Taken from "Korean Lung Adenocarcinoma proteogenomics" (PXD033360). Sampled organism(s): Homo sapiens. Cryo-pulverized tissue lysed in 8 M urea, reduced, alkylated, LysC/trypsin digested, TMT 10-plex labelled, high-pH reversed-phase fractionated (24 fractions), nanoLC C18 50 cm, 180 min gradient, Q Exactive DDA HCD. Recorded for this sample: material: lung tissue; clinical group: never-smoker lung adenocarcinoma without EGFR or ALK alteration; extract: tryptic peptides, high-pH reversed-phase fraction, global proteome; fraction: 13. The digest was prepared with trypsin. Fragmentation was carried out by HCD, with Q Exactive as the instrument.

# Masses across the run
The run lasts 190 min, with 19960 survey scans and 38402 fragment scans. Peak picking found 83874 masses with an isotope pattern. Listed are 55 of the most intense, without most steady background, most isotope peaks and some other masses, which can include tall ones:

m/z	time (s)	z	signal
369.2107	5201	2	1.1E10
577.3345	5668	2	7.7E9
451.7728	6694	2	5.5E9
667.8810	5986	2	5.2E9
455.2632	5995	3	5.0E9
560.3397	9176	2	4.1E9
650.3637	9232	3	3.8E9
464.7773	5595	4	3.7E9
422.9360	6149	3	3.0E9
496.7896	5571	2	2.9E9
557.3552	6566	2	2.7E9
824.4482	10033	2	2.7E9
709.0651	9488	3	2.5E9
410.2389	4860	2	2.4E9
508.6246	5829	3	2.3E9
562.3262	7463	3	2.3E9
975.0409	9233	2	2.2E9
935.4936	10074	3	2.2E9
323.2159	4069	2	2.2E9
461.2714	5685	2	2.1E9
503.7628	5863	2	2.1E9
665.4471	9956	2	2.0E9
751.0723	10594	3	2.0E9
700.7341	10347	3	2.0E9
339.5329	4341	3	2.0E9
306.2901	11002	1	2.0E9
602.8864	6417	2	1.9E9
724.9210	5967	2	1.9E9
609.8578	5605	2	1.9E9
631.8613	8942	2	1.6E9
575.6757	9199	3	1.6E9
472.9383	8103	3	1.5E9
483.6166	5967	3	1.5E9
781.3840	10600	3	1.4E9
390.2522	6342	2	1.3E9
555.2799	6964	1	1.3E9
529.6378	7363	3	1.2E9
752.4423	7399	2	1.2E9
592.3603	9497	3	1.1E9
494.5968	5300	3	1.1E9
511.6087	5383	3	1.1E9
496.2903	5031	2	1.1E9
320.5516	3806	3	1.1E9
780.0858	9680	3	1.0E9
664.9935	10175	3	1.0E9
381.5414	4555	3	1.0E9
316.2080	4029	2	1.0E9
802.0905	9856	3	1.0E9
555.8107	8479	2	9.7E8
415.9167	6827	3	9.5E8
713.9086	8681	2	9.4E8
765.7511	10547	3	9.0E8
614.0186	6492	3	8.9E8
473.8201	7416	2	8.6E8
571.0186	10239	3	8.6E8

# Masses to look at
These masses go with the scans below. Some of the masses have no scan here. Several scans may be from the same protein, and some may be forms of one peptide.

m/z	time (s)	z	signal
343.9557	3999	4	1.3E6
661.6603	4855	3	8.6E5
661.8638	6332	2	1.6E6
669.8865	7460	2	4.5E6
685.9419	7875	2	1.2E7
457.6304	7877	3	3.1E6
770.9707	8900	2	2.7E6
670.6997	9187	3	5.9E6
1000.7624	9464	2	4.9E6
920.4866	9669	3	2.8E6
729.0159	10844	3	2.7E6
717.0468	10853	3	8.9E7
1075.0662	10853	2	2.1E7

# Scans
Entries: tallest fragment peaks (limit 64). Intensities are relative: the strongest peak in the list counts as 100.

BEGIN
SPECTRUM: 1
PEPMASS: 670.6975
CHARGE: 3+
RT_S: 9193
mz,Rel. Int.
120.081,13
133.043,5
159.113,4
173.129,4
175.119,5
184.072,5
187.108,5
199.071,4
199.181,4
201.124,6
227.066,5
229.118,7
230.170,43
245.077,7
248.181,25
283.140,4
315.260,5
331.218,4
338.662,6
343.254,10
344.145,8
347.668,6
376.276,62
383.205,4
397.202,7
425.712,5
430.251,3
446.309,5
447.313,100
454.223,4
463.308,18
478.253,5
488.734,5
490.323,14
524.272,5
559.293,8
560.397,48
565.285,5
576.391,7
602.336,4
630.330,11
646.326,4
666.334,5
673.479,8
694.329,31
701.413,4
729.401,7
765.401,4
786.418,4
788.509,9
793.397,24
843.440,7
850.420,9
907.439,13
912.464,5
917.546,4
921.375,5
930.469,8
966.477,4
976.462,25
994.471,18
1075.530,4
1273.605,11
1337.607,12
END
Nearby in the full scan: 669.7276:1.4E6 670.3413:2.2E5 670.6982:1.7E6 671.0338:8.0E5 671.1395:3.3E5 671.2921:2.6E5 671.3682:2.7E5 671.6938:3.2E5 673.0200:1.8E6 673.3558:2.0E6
Fragment matches: 376.276 [y1 +K(tmt)], 447.313 [y2 +A], 560.397 [y3 +I], 673.479 [y4 +L], 788.509 [y5 +D], 917.546 [y6 +E], 331.218 [b1 +(tmt)-T], 478.253 [b2 +M(ox)], 565.285 [b3 +S], 694.329 [b4 +E], 793.397 [b5 +V], 850.420 [b6 +G], 907.439 [b7 +G], 994.471 [b8 +S], 1337.607 [b11 +VED], 630.330 [b4-64], 729.401 [b5-64], 786.418 [b6-64], 843.440 [b7-64], 930.469 [b8-64], 976.462 [b8-18], 1075.530 [b9-18], 1273.605 [b11-64], 666.334 [a4], 765.401 [a5], 966.477 [a8], 159.113 [internal SV-28], 187.108 [internal SV], 201.124 [internal EV-28], 227.066 [internal ED-18], 229.118 [internal EV], 245.077 [internal ED], 344.145 [internal VED], 230.170 [tag ion]
Rank 1: (tmt)-TM(ox)SEVGGSVEDLIAK(tmt)
Probability: 0.99

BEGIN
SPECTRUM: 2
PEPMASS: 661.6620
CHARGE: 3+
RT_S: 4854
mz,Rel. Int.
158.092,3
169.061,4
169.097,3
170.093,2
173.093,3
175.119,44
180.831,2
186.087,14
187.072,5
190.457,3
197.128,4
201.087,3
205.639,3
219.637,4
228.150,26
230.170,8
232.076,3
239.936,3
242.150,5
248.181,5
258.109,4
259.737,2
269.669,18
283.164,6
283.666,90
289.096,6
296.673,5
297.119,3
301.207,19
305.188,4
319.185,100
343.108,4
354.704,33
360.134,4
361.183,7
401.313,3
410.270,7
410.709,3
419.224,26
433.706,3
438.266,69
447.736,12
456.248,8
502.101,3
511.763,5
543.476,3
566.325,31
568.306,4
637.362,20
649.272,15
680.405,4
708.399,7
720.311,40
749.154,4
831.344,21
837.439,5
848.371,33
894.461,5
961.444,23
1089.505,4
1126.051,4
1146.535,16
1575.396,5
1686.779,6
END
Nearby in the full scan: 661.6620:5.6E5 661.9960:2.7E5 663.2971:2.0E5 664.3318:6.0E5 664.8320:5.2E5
Fragment matches: 175.119 [y1 +R], 361.183 [y3 +AD], 649.272 [y5 +C(cam)Q], 720.311 [y6 +A], 848.371 [y7 +Q], 961.444 [y8 +L], 1089.505 [y9 +Q], 1146.535 [y10 +G], 301.207 [b1 +(tmt)-A], 438.266 [b2 +H], 219.637 [b2^2], 566.325 [b3 +Q], 283.666 [b3^2], 637.362 [b4 +A], 319.185 [b4^2], 708.399 [b5 +A], 354.704 [b5^2], 837.439 [b6 +E], 419.224 [b6^2], 894.461 [b7 +G], 447.736 [b7^2], 511.763 [b8^2 +Q], 568.306 [b9^2 +L], 158.092 [y1-17], 831.344 [y7-17], 410.709 [b6-17^2], 410.270 [a2], 680.405 [a5], 169.061 [internal EG-18], 173.093 [internal AE-28], 186.087 [internal GQ], 187.072 [internal EG], 201.087 [internal AE], 232.076 [internal AC(cam)], 242.150 [internal QL], 258.109 [internal AEG], 289.096 [internal C(cam)Q], 360.134 [internal QAC(cam)], 230.170 [tag ion]
Rank 1: (tmt)-AHQAAEGQLQAC(cam)QADR
Probability: 0.99

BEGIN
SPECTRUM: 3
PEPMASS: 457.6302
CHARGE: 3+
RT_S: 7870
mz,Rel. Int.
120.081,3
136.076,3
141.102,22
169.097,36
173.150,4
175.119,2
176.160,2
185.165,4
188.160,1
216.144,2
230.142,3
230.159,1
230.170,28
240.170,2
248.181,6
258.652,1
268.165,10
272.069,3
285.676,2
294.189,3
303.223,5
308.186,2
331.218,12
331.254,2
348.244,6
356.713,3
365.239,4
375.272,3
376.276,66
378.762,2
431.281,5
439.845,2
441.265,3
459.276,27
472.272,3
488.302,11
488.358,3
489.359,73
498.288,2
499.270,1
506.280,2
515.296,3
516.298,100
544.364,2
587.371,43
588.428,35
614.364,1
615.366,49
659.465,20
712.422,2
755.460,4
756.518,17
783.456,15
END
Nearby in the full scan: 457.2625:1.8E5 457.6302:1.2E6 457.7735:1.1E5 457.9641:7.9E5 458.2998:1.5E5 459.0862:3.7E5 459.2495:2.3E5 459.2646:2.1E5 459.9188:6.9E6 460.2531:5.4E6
Fragment matches: 376.276 [y1 +K(tmt)], 489.359 [y2 +L], 588.428 [y3 +V], 659.465 [y4 +A], 756.518 [y5 +P], 378.762 [y5^2], 331.218 [b1 +(tmt)-T], 459.276 [b2 +Q], 516.298 [b3 +G], 615.366 [b4 +V], 712.422 [b5 +P], 783.456 [b6 +A], 441.265 [b2-18], 498.288 [b3-18], 499.270 [b3-17], 303.223 [a1], 431.281 [a2], 488.302 [a3], 587.371 [a4], 755.460 [a6], 141.102 [internal PA-28], 169.097 [internal PA], 268.165 [internal VPA], 230.170 [tag ion]
Rank 1: (tmt)-TQGVPAVLK(tmt)
Probability: 0.99

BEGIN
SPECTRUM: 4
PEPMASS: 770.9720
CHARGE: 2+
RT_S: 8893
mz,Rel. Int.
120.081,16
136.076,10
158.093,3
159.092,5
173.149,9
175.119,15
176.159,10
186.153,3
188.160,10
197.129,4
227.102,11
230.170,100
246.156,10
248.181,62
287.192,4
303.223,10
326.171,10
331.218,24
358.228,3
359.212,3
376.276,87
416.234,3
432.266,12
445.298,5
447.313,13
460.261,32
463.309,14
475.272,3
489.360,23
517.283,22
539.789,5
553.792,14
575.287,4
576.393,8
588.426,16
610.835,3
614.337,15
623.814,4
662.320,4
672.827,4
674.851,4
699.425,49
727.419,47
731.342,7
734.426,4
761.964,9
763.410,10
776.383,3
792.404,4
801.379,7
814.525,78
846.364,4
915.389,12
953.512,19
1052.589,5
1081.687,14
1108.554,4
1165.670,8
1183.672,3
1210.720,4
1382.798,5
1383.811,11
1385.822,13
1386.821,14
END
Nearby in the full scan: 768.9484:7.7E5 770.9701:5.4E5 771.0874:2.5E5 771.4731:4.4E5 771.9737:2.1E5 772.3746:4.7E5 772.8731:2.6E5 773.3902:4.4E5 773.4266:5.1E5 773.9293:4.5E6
Fragment matches: 376.276 [y1 +K(tmt)], 489.360 [y2 +L], 588.426 [y3 +V], 814.525 [y5 +PE], 1081.687 [y8 +GPI], 1210.720 [y9 +E], 331.218 [b1 +(tmt)-T], 460.261 [b2 +E], 517.283 [b3 +G], 614.337 [b4 +P], 727.419 [b5 +I], 953.512 [b7 +PE], 1052.589 [b8 +V], 1165.670 [b9 +L], 303.223 [a1], 432.266 [a2], 699.425 [a5], 761.964 [parent-18^2], 227.102 [internal PE], 326.171 [internal PEV], 230.170 [tag ion]
Rank 1: (tmt)-TEGPIPEVLK(tmt)
Probability: 0.99

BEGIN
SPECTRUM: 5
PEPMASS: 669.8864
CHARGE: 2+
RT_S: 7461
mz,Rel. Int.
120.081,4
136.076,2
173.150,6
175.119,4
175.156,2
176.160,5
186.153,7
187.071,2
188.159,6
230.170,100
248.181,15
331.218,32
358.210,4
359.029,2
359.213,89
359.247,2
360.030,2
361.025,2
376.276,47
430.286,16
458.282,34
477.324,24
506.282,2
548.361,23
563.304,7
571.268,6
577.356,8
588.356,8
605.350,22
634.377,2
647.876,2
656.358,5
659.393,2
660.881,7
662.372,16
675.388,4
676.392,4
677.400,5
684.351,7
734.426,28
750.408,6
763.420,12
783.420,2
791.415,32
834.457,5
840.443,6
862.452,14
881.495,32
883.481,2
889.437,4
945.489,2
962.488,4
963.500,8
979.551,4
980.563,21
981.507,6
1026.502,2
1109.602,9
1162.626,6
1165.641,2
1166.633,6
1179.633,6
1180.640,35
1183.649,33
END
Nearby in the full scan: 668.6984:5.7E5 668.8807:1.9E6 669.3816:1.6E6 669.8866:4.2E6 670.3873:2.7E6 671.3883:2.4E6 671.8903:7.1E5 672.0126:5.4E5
Fragment matches: 376.276 [y1 +K(tmt)], 477.324 [y2 +T], 548.361 [y3 +A], 677.400 [y4 +E], 734.426 [y5 +G], 881.495 [y6 +F], 980.563 [y7 +V], 359.213 [b1 +(tmt)-Q(deam)], 458.282 [b2 +V], 605.350 [b3 +F], 662.372 [b4 +G], 791.415 [b5 +E], 862.452 [b6 +A], 963.500 [b7 +T], 359.247 [y1-17], 659.393 [y4-18], 945.489 [b7-18], 331.218 [a1], 430.286 [a2], 577.356 [a3], 634.377 [a4], 763.420 [a5], 834.457 [a6], 660.881 [parent-18^2], 187.071 [internal GE], 120.081 [imm F], 230.170 [tag ion]
Rank 1: (tmt)-Q(deam)VFGEATK(tmt)
Probability: 0.99

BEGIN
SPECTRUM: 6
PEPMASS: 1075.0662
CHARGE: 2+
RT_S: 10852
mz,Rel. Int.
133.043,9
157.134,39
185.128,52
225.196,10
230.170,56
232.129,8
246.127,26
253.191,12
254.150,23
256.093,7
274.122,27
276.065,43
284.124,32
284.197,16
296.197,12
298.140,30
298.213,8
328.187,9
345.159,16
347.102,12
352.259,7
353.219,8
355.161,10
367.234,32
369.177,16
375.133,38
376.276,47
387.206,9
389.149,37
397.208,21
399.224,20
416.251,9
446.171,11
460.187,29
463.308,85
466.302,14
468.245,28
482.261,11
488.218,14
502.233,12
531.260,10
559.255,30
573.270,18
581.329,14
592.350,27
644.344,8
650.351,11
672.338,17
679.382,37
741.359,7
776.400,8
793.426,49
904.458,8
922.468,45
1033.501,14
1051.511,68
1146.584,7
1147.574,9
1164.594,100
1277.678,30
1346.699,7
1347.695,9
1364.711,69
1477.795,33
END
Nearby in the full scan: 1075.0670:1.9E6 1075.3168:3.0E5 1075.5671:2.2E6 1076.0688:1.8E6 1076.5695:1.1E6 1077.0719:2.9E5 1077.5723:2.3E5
Fragment matches: 376.276 [y1 +K(tmt)], 463.308 [y2 +S], 592.350 [y3 +E], 679.382 [y4 +S], 793.426 [y5 +N], 922.468 [y6 +E], 1051.511 [y7 +E], 1164.594 [y8 +I], 1277.678 [y9 +I], 1364.711 [y10 +S], 1477.795 [y11 +I], 185.128 [b2 +AI], 284.197 [b3 +V], 399.224 [b4 +D], 559.255 [b5 +C(cam)], 672.338 [b6 +I], 776.400 [y5-17], 904.458 [y6-18], 1033.501 [y7-18], 1146.584 [y8-18], 1147.574 [y8-17], 1346.699 [y10-18], 1347.695 [y10-17], 157.134 [a2], 531.260 [a5], 644.344 [a6], 246.127 [internal C(cam)I-28], 274.122 [internal C(cam)I], 276.065 [internal DC(cam)], 328.187 [internal IVD], 375.133 [internal VDC(cam)], 387.206 [internal C(cam)II], 389.149 [internal DC(cam)I], 488.218 [internal IVDC(cam)], 502.233 [internal DC(cam)II], 133.043 [imm C(cam)], 230.170 [tag ion]
Rank 1: AIVDC(cam)IISIIEENSESK(tmt)
Probability: 0.99

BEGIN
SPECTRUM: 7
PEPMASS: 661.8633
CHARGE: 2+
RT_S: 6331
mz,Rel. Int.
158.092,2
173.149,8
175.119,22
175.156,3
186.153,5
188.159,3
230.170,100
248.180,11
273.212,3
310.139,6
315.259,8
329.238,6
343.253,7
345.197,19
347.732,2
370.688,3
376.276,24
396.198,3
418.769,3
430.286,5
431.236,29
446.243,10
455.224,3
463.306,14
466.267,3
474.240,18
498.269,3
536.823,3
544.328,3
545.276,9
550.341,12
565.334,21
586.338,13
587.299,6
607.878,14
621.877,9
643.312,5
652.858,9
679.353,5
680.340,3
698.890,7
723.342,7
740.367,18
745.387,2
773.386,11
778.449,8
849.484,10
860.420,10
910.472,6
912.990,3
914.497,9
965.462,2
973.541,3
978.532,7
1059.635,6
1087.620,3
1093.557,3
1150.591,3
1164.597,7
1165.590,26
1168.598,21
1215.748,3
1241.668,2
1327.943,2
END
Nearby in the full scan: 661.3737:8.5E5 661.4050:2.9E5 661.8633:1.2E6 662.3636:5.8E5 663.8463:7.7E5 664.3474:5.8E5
Fragment matches: 376.276 [y1 +K(tmt)], 463.306 [y2 +S], 550.341 [y3 +S], 778.449 [y5 +DL], 849.484 [y6 +A], 978.532 [y7 +E], 345.197 [b1 +(tmt)-D], 474.240 [b2 +E], 545.276 [b3 +A], 773.386 [b5 +DL], 860.420 [b6 +S], 446.243 [a2], 652.858 [parent-18^2], 230.170 [tag ion]
Rank 1: (tmt)-DEADLSSK(tmt)
Probability: 0.99

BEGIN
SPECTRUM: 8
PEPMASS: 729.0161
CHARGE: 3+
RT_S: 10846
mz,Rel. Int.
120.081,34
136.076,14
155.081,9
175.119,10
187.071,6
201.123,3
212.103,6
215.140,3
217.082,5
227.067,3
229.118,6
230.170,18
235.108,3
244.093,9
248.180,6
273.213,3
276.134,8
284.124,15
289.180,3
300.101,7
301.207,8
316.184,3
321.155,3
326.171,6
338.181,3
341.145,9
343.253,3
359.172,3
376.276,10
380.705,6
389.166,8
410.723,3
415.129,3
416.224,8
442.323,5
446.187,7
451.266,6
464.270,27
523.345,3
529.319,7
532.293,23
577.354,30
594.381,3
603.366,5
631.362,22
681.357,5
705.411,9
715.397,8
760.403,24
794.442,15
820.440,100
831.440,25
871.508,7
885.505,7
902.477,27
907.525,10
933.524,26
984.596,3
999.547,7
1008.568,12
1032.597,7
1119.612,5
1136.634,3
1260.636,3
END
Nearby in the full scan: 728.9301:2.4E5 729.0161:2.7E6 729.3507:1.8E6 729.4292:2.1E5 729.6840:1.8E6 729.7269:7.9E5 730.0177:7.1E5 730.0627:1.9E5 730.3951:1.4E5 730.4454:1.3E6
Fragment matches: 389.166 [y4], 446.187 [y5 +G], 301.207 [b1 +(tmt)-A], 464.270 [b2 +Y], 577.354 [b3 +L], 705.411 [b4 +Q], 820.440 [b5 +D], 933.524 [b6 +L], 1032.597 [b7 +V], 217.082 [y2-18], 273.213 [a1], 155.081 [internal GP], 187.071 [internal EG], 201.123 [internal DL-28], 212.103 [internal GPG], 229.118 [internal DL], 244.093 [internal QD], 276.134 [internal FQ], 284.124 [internal PGE], 341.145 [internal GPGE], 120.081 [imm F], 136.076 [imm Y], 230.170 [tag ion]
Rank 1: (tmt)-AYLQDLVEGMDFQGPGES
Probability: 0.99

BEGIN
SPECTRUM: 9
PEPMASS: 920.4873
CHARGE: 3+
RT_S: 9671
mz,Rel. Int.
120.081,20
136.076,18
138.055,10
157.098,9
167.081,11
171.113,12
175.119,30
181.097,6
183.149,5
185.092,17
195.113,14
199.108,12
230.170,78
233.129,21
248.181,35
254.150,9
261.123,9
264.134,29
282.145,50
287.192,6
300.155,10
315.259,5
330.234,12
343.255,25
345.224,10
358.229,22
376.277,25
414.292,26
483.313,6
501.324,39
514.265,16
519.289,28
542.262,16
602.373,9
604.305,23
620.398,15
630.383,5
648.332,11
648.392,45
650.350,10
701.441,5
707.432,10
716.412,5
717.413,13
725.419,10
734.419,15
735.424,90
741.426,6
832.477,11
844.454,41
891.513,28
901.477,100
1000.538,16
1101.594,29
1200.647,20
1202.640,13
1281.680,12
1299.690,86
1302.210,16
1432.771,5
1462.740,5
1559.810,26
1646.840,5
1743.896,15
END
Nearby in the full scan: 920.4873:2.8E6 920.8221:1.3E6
Fragment matches: 175.119 [y1 +R], 345.224 [y3 +GL], 519.289 [y5 +SS], 648.332 [y6 +E], 844.454 [y8 +PV], 901.477 [y9 +G], 1000.538 [y10 +V], 1101.594 [y11 +T], 1202.640 [y12 +T], 1299.690 [y13 +P], 650.350 [y13^2], 1559.810 [y15 +PY], 1646.840 [y16 +S], 1743.896 [y17 +P], 343.255 [b1 +(tmt)-L], 414.292 [b2 +A], 501.324 [b3 +S], 648.392 [b4 +F], 735.424 [b5 +S], 832.477 [b6 +P], 1200.647 [b10], 1281.680 [y13-18], 483.313 [b3-18], 630.383 [b4-18], 717.413 [b5-18], 315.259 [a1], 620.398 [a4], 707.432 [a5], 157.098 [internal VG], 167.081 [internal SP-18], 171.113 [internal GL], 181.097 [internal PT-18], 185.092 [internal SP], 195.113 [internal PP], 199.108 [internal PT], 233.129 [internal PY-28], 254.150 [internal VGP], 261.123 [internal PY], 264.134 [internal PSP-18], 282.145 [internal PSP], 300.155 [internal PTT], 542.262 [internal PPSPY], 120.081 [imm F], 136.076 [imm Y], 230.170 [tag ion]
Rank 1: (tmt)-LASFSPSPPSPYPTTVGPVESSGLR
Probability: 0.99

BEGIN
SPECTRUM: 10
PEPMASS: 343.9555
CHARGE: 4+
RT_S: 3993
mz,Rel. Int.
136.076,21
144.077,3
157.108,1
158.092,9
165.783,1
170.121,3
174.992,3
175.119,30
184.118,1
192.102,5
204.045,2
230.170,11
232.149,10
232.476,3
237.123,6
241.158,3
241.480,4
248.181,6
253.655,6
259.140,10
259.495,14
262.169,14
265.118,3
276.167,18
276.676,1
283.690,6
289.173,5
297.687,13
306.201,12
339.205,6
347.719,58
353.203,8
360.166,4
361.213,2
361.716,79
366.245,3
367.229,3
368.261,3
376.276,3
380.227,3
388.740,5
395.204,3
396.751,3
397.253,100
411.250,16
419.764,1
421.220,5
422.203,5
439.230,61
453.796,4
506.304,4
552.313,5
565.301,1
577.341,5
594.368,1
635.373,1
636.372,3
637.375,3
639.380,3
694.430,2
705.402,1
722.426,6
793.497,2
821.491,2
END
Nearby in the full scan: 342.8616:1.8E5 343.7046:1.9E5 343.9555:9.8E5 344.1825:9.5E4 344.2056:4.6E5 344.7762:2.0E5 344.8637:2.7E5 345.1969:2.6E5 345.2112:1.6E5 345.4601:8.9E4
Fragment matches: 175.119 [y1 +R], 276.167 [y2 +T], 439.230 [y3 +Y], 552.313 [y4 +I], 367.229 [b1 +(tmt)-H], 184.118 [b1^2], 262.169 [b2^2 +R], 594.368 [b3 +A], 297.687 [b3^2], 722.426 [b4 +Q], 361.716 [b4^2], 241.480 [b4^3], 821.491 [b5 +V], 411.250 [b5^2], 157.108 [y1-18], 158.092 [y1-17], 259.140 [y2-17], 421.220 [y3-18], 422.203 [y3-17], 506.304 [b2-17], 253.655 [b2-17^2], 577.341 [b3-17], 289.173 [b3-17^2], 705.402 [b4-17], 353.203 [b4-17^2], 694.430 [a4], 793.497 [a5], 237.123 [internal YT-28], 265.118 [internal YT], 136.076 [imm Y], 230.170 [tag ion]
Rank 1: (tmt)-HRAQVIYTR
Probability: 0.99

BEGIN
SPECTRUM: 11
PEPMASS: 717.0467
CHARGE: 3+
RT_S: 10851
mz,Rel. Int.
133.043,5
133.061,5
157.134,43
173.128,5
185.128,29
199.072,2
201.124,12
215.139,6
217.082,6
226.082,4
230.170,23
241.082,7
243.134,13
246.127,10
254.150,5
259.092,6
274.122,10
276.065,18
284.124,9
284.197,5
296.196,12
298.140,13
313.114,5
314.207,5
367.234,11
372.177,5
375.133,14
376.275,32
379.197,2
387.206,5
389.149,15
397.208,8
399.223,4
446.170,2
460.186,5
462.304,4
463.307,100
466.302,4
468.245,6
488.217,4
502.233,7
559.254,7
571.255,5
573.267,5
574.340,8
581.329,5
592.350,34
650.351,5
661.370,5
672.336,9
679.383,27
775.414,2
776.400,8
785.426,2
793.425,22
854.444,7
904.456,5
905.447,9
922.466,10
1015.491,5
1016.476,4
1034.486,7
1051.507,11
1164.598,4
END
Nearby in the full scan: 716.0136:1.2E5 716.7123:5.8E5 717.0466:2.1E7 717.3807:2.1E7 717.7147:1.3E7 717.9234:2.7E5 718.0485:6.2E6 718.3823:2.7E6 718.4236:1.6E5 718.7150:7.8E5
Same neutral mass as scan 6, at another charge and at about the same time. The peaks in common include that scan's y1, y2, y3, y4, y5, y6, y7 and y8.
Fragment matches: 376.275 [y1 +K(tmt)], 463.307 [y2 +S], 592.350 [y3 +E], 679.383 [y4 +S], 793.425 [y5 +N], 922.466 [y6 +E], 1051.507 [y7 +E], 1164.598 [y8 +I], 185.128 [b2 +AI], 284.197 [b3 +V], 399.223 [b4 +D], 559.254 [b5 +C(cam)], 672.336 [b6 +I], 785.426 [b7 +I], 574.340 [y3-18], 661.370 [y4-18], 775.414 [y5-18], 776.400 [y5-17], 904.456 [y6-18], 905.447 [y6-17], 1034.486 [y7-17], 854.444 [b8-18], 157.134 [a2], 173.128 [internal IS-28], 199.072 [internal SE-18], 201.124 [internal IS], 215.139 [internal IE-28], 217.082 [internal SE], 241.082 [internal EE-18], 243.134 [internal IE], 246.127 [internal C(cam)I-28], 259.092 [internal EE], 274.122 [internal C(cam)I], 276.065 [internal DC(cam)], 296.196 [internal IIS-18], 314.207 [internal IIS], 372.177 [internal IEE], 375.133 [internal VDC(cam)], 387.206 [internal C(cam)II], 389.149 [internal DC(cam)I], 488.217 [internal IVDC(cam)], 502.233 [internal DC(cam)II], 133.043 [imm C(cam)], 230.170 [tag ion]
Rank 1: AIVDC(cam)IISIIEENSESK(tmt)
Probability: 0.99

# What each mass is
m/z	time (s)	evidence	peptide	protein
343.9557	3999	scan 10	(tmt)-HRAQVIYTR	RPS25
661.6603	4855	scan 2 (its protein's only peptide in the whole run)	(tmt)-AHQAAEGQLQAC(cam)QADR	CD72 (rests on one peptide)
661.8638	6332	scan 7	(tmt)-DEADLSSK(tmt)	TMEM209
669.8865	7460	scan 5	(tmt)-Q(deam)VFGEATK(tmt)	CTSD
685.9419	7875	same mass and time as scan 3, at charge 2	(tmt)-TQGVPAVLK(tmt)	HCFC1
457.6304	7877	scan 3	(tmt)-TQGVPAVLK(tmt)	HCFC1
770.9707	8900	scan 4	(tmt)-TEGPIPEVLK(tmt)	CTSD
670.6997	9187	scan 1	(tmt)-TM(ox)SEVGGSVEDLIAK(tmt)	CTSD
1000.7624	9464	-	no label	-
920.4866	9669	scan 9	(tmt)-LASFSPSPPSPYPTTVGPVESSGLR	TMEM209
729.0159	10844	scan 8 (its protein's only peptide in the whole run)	(tmt)-AYLQDLVEGMDFQGPGES	IRF3 (rests on one peptide)
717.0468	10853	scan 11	AIVDC(cam)IISIIEENSESK(tmt)	COPG1
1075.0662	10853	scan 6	AIVDC(cam)IISIIEENSESK(tmt)	COPG1

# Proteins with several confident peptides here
- Scans 1, 4 and 5: 3 peptides of Cathepsin D (CTSD, P07339). These scans cover residues 35-49, 63-72 and 177-184 of its 412 residues.
- Scans 7 and 9: 2 peptides of Transmembrane protein 209 (TMEM209, Q96SK2). These scans cover residues 192-216 and 305-312 of its 561 residues.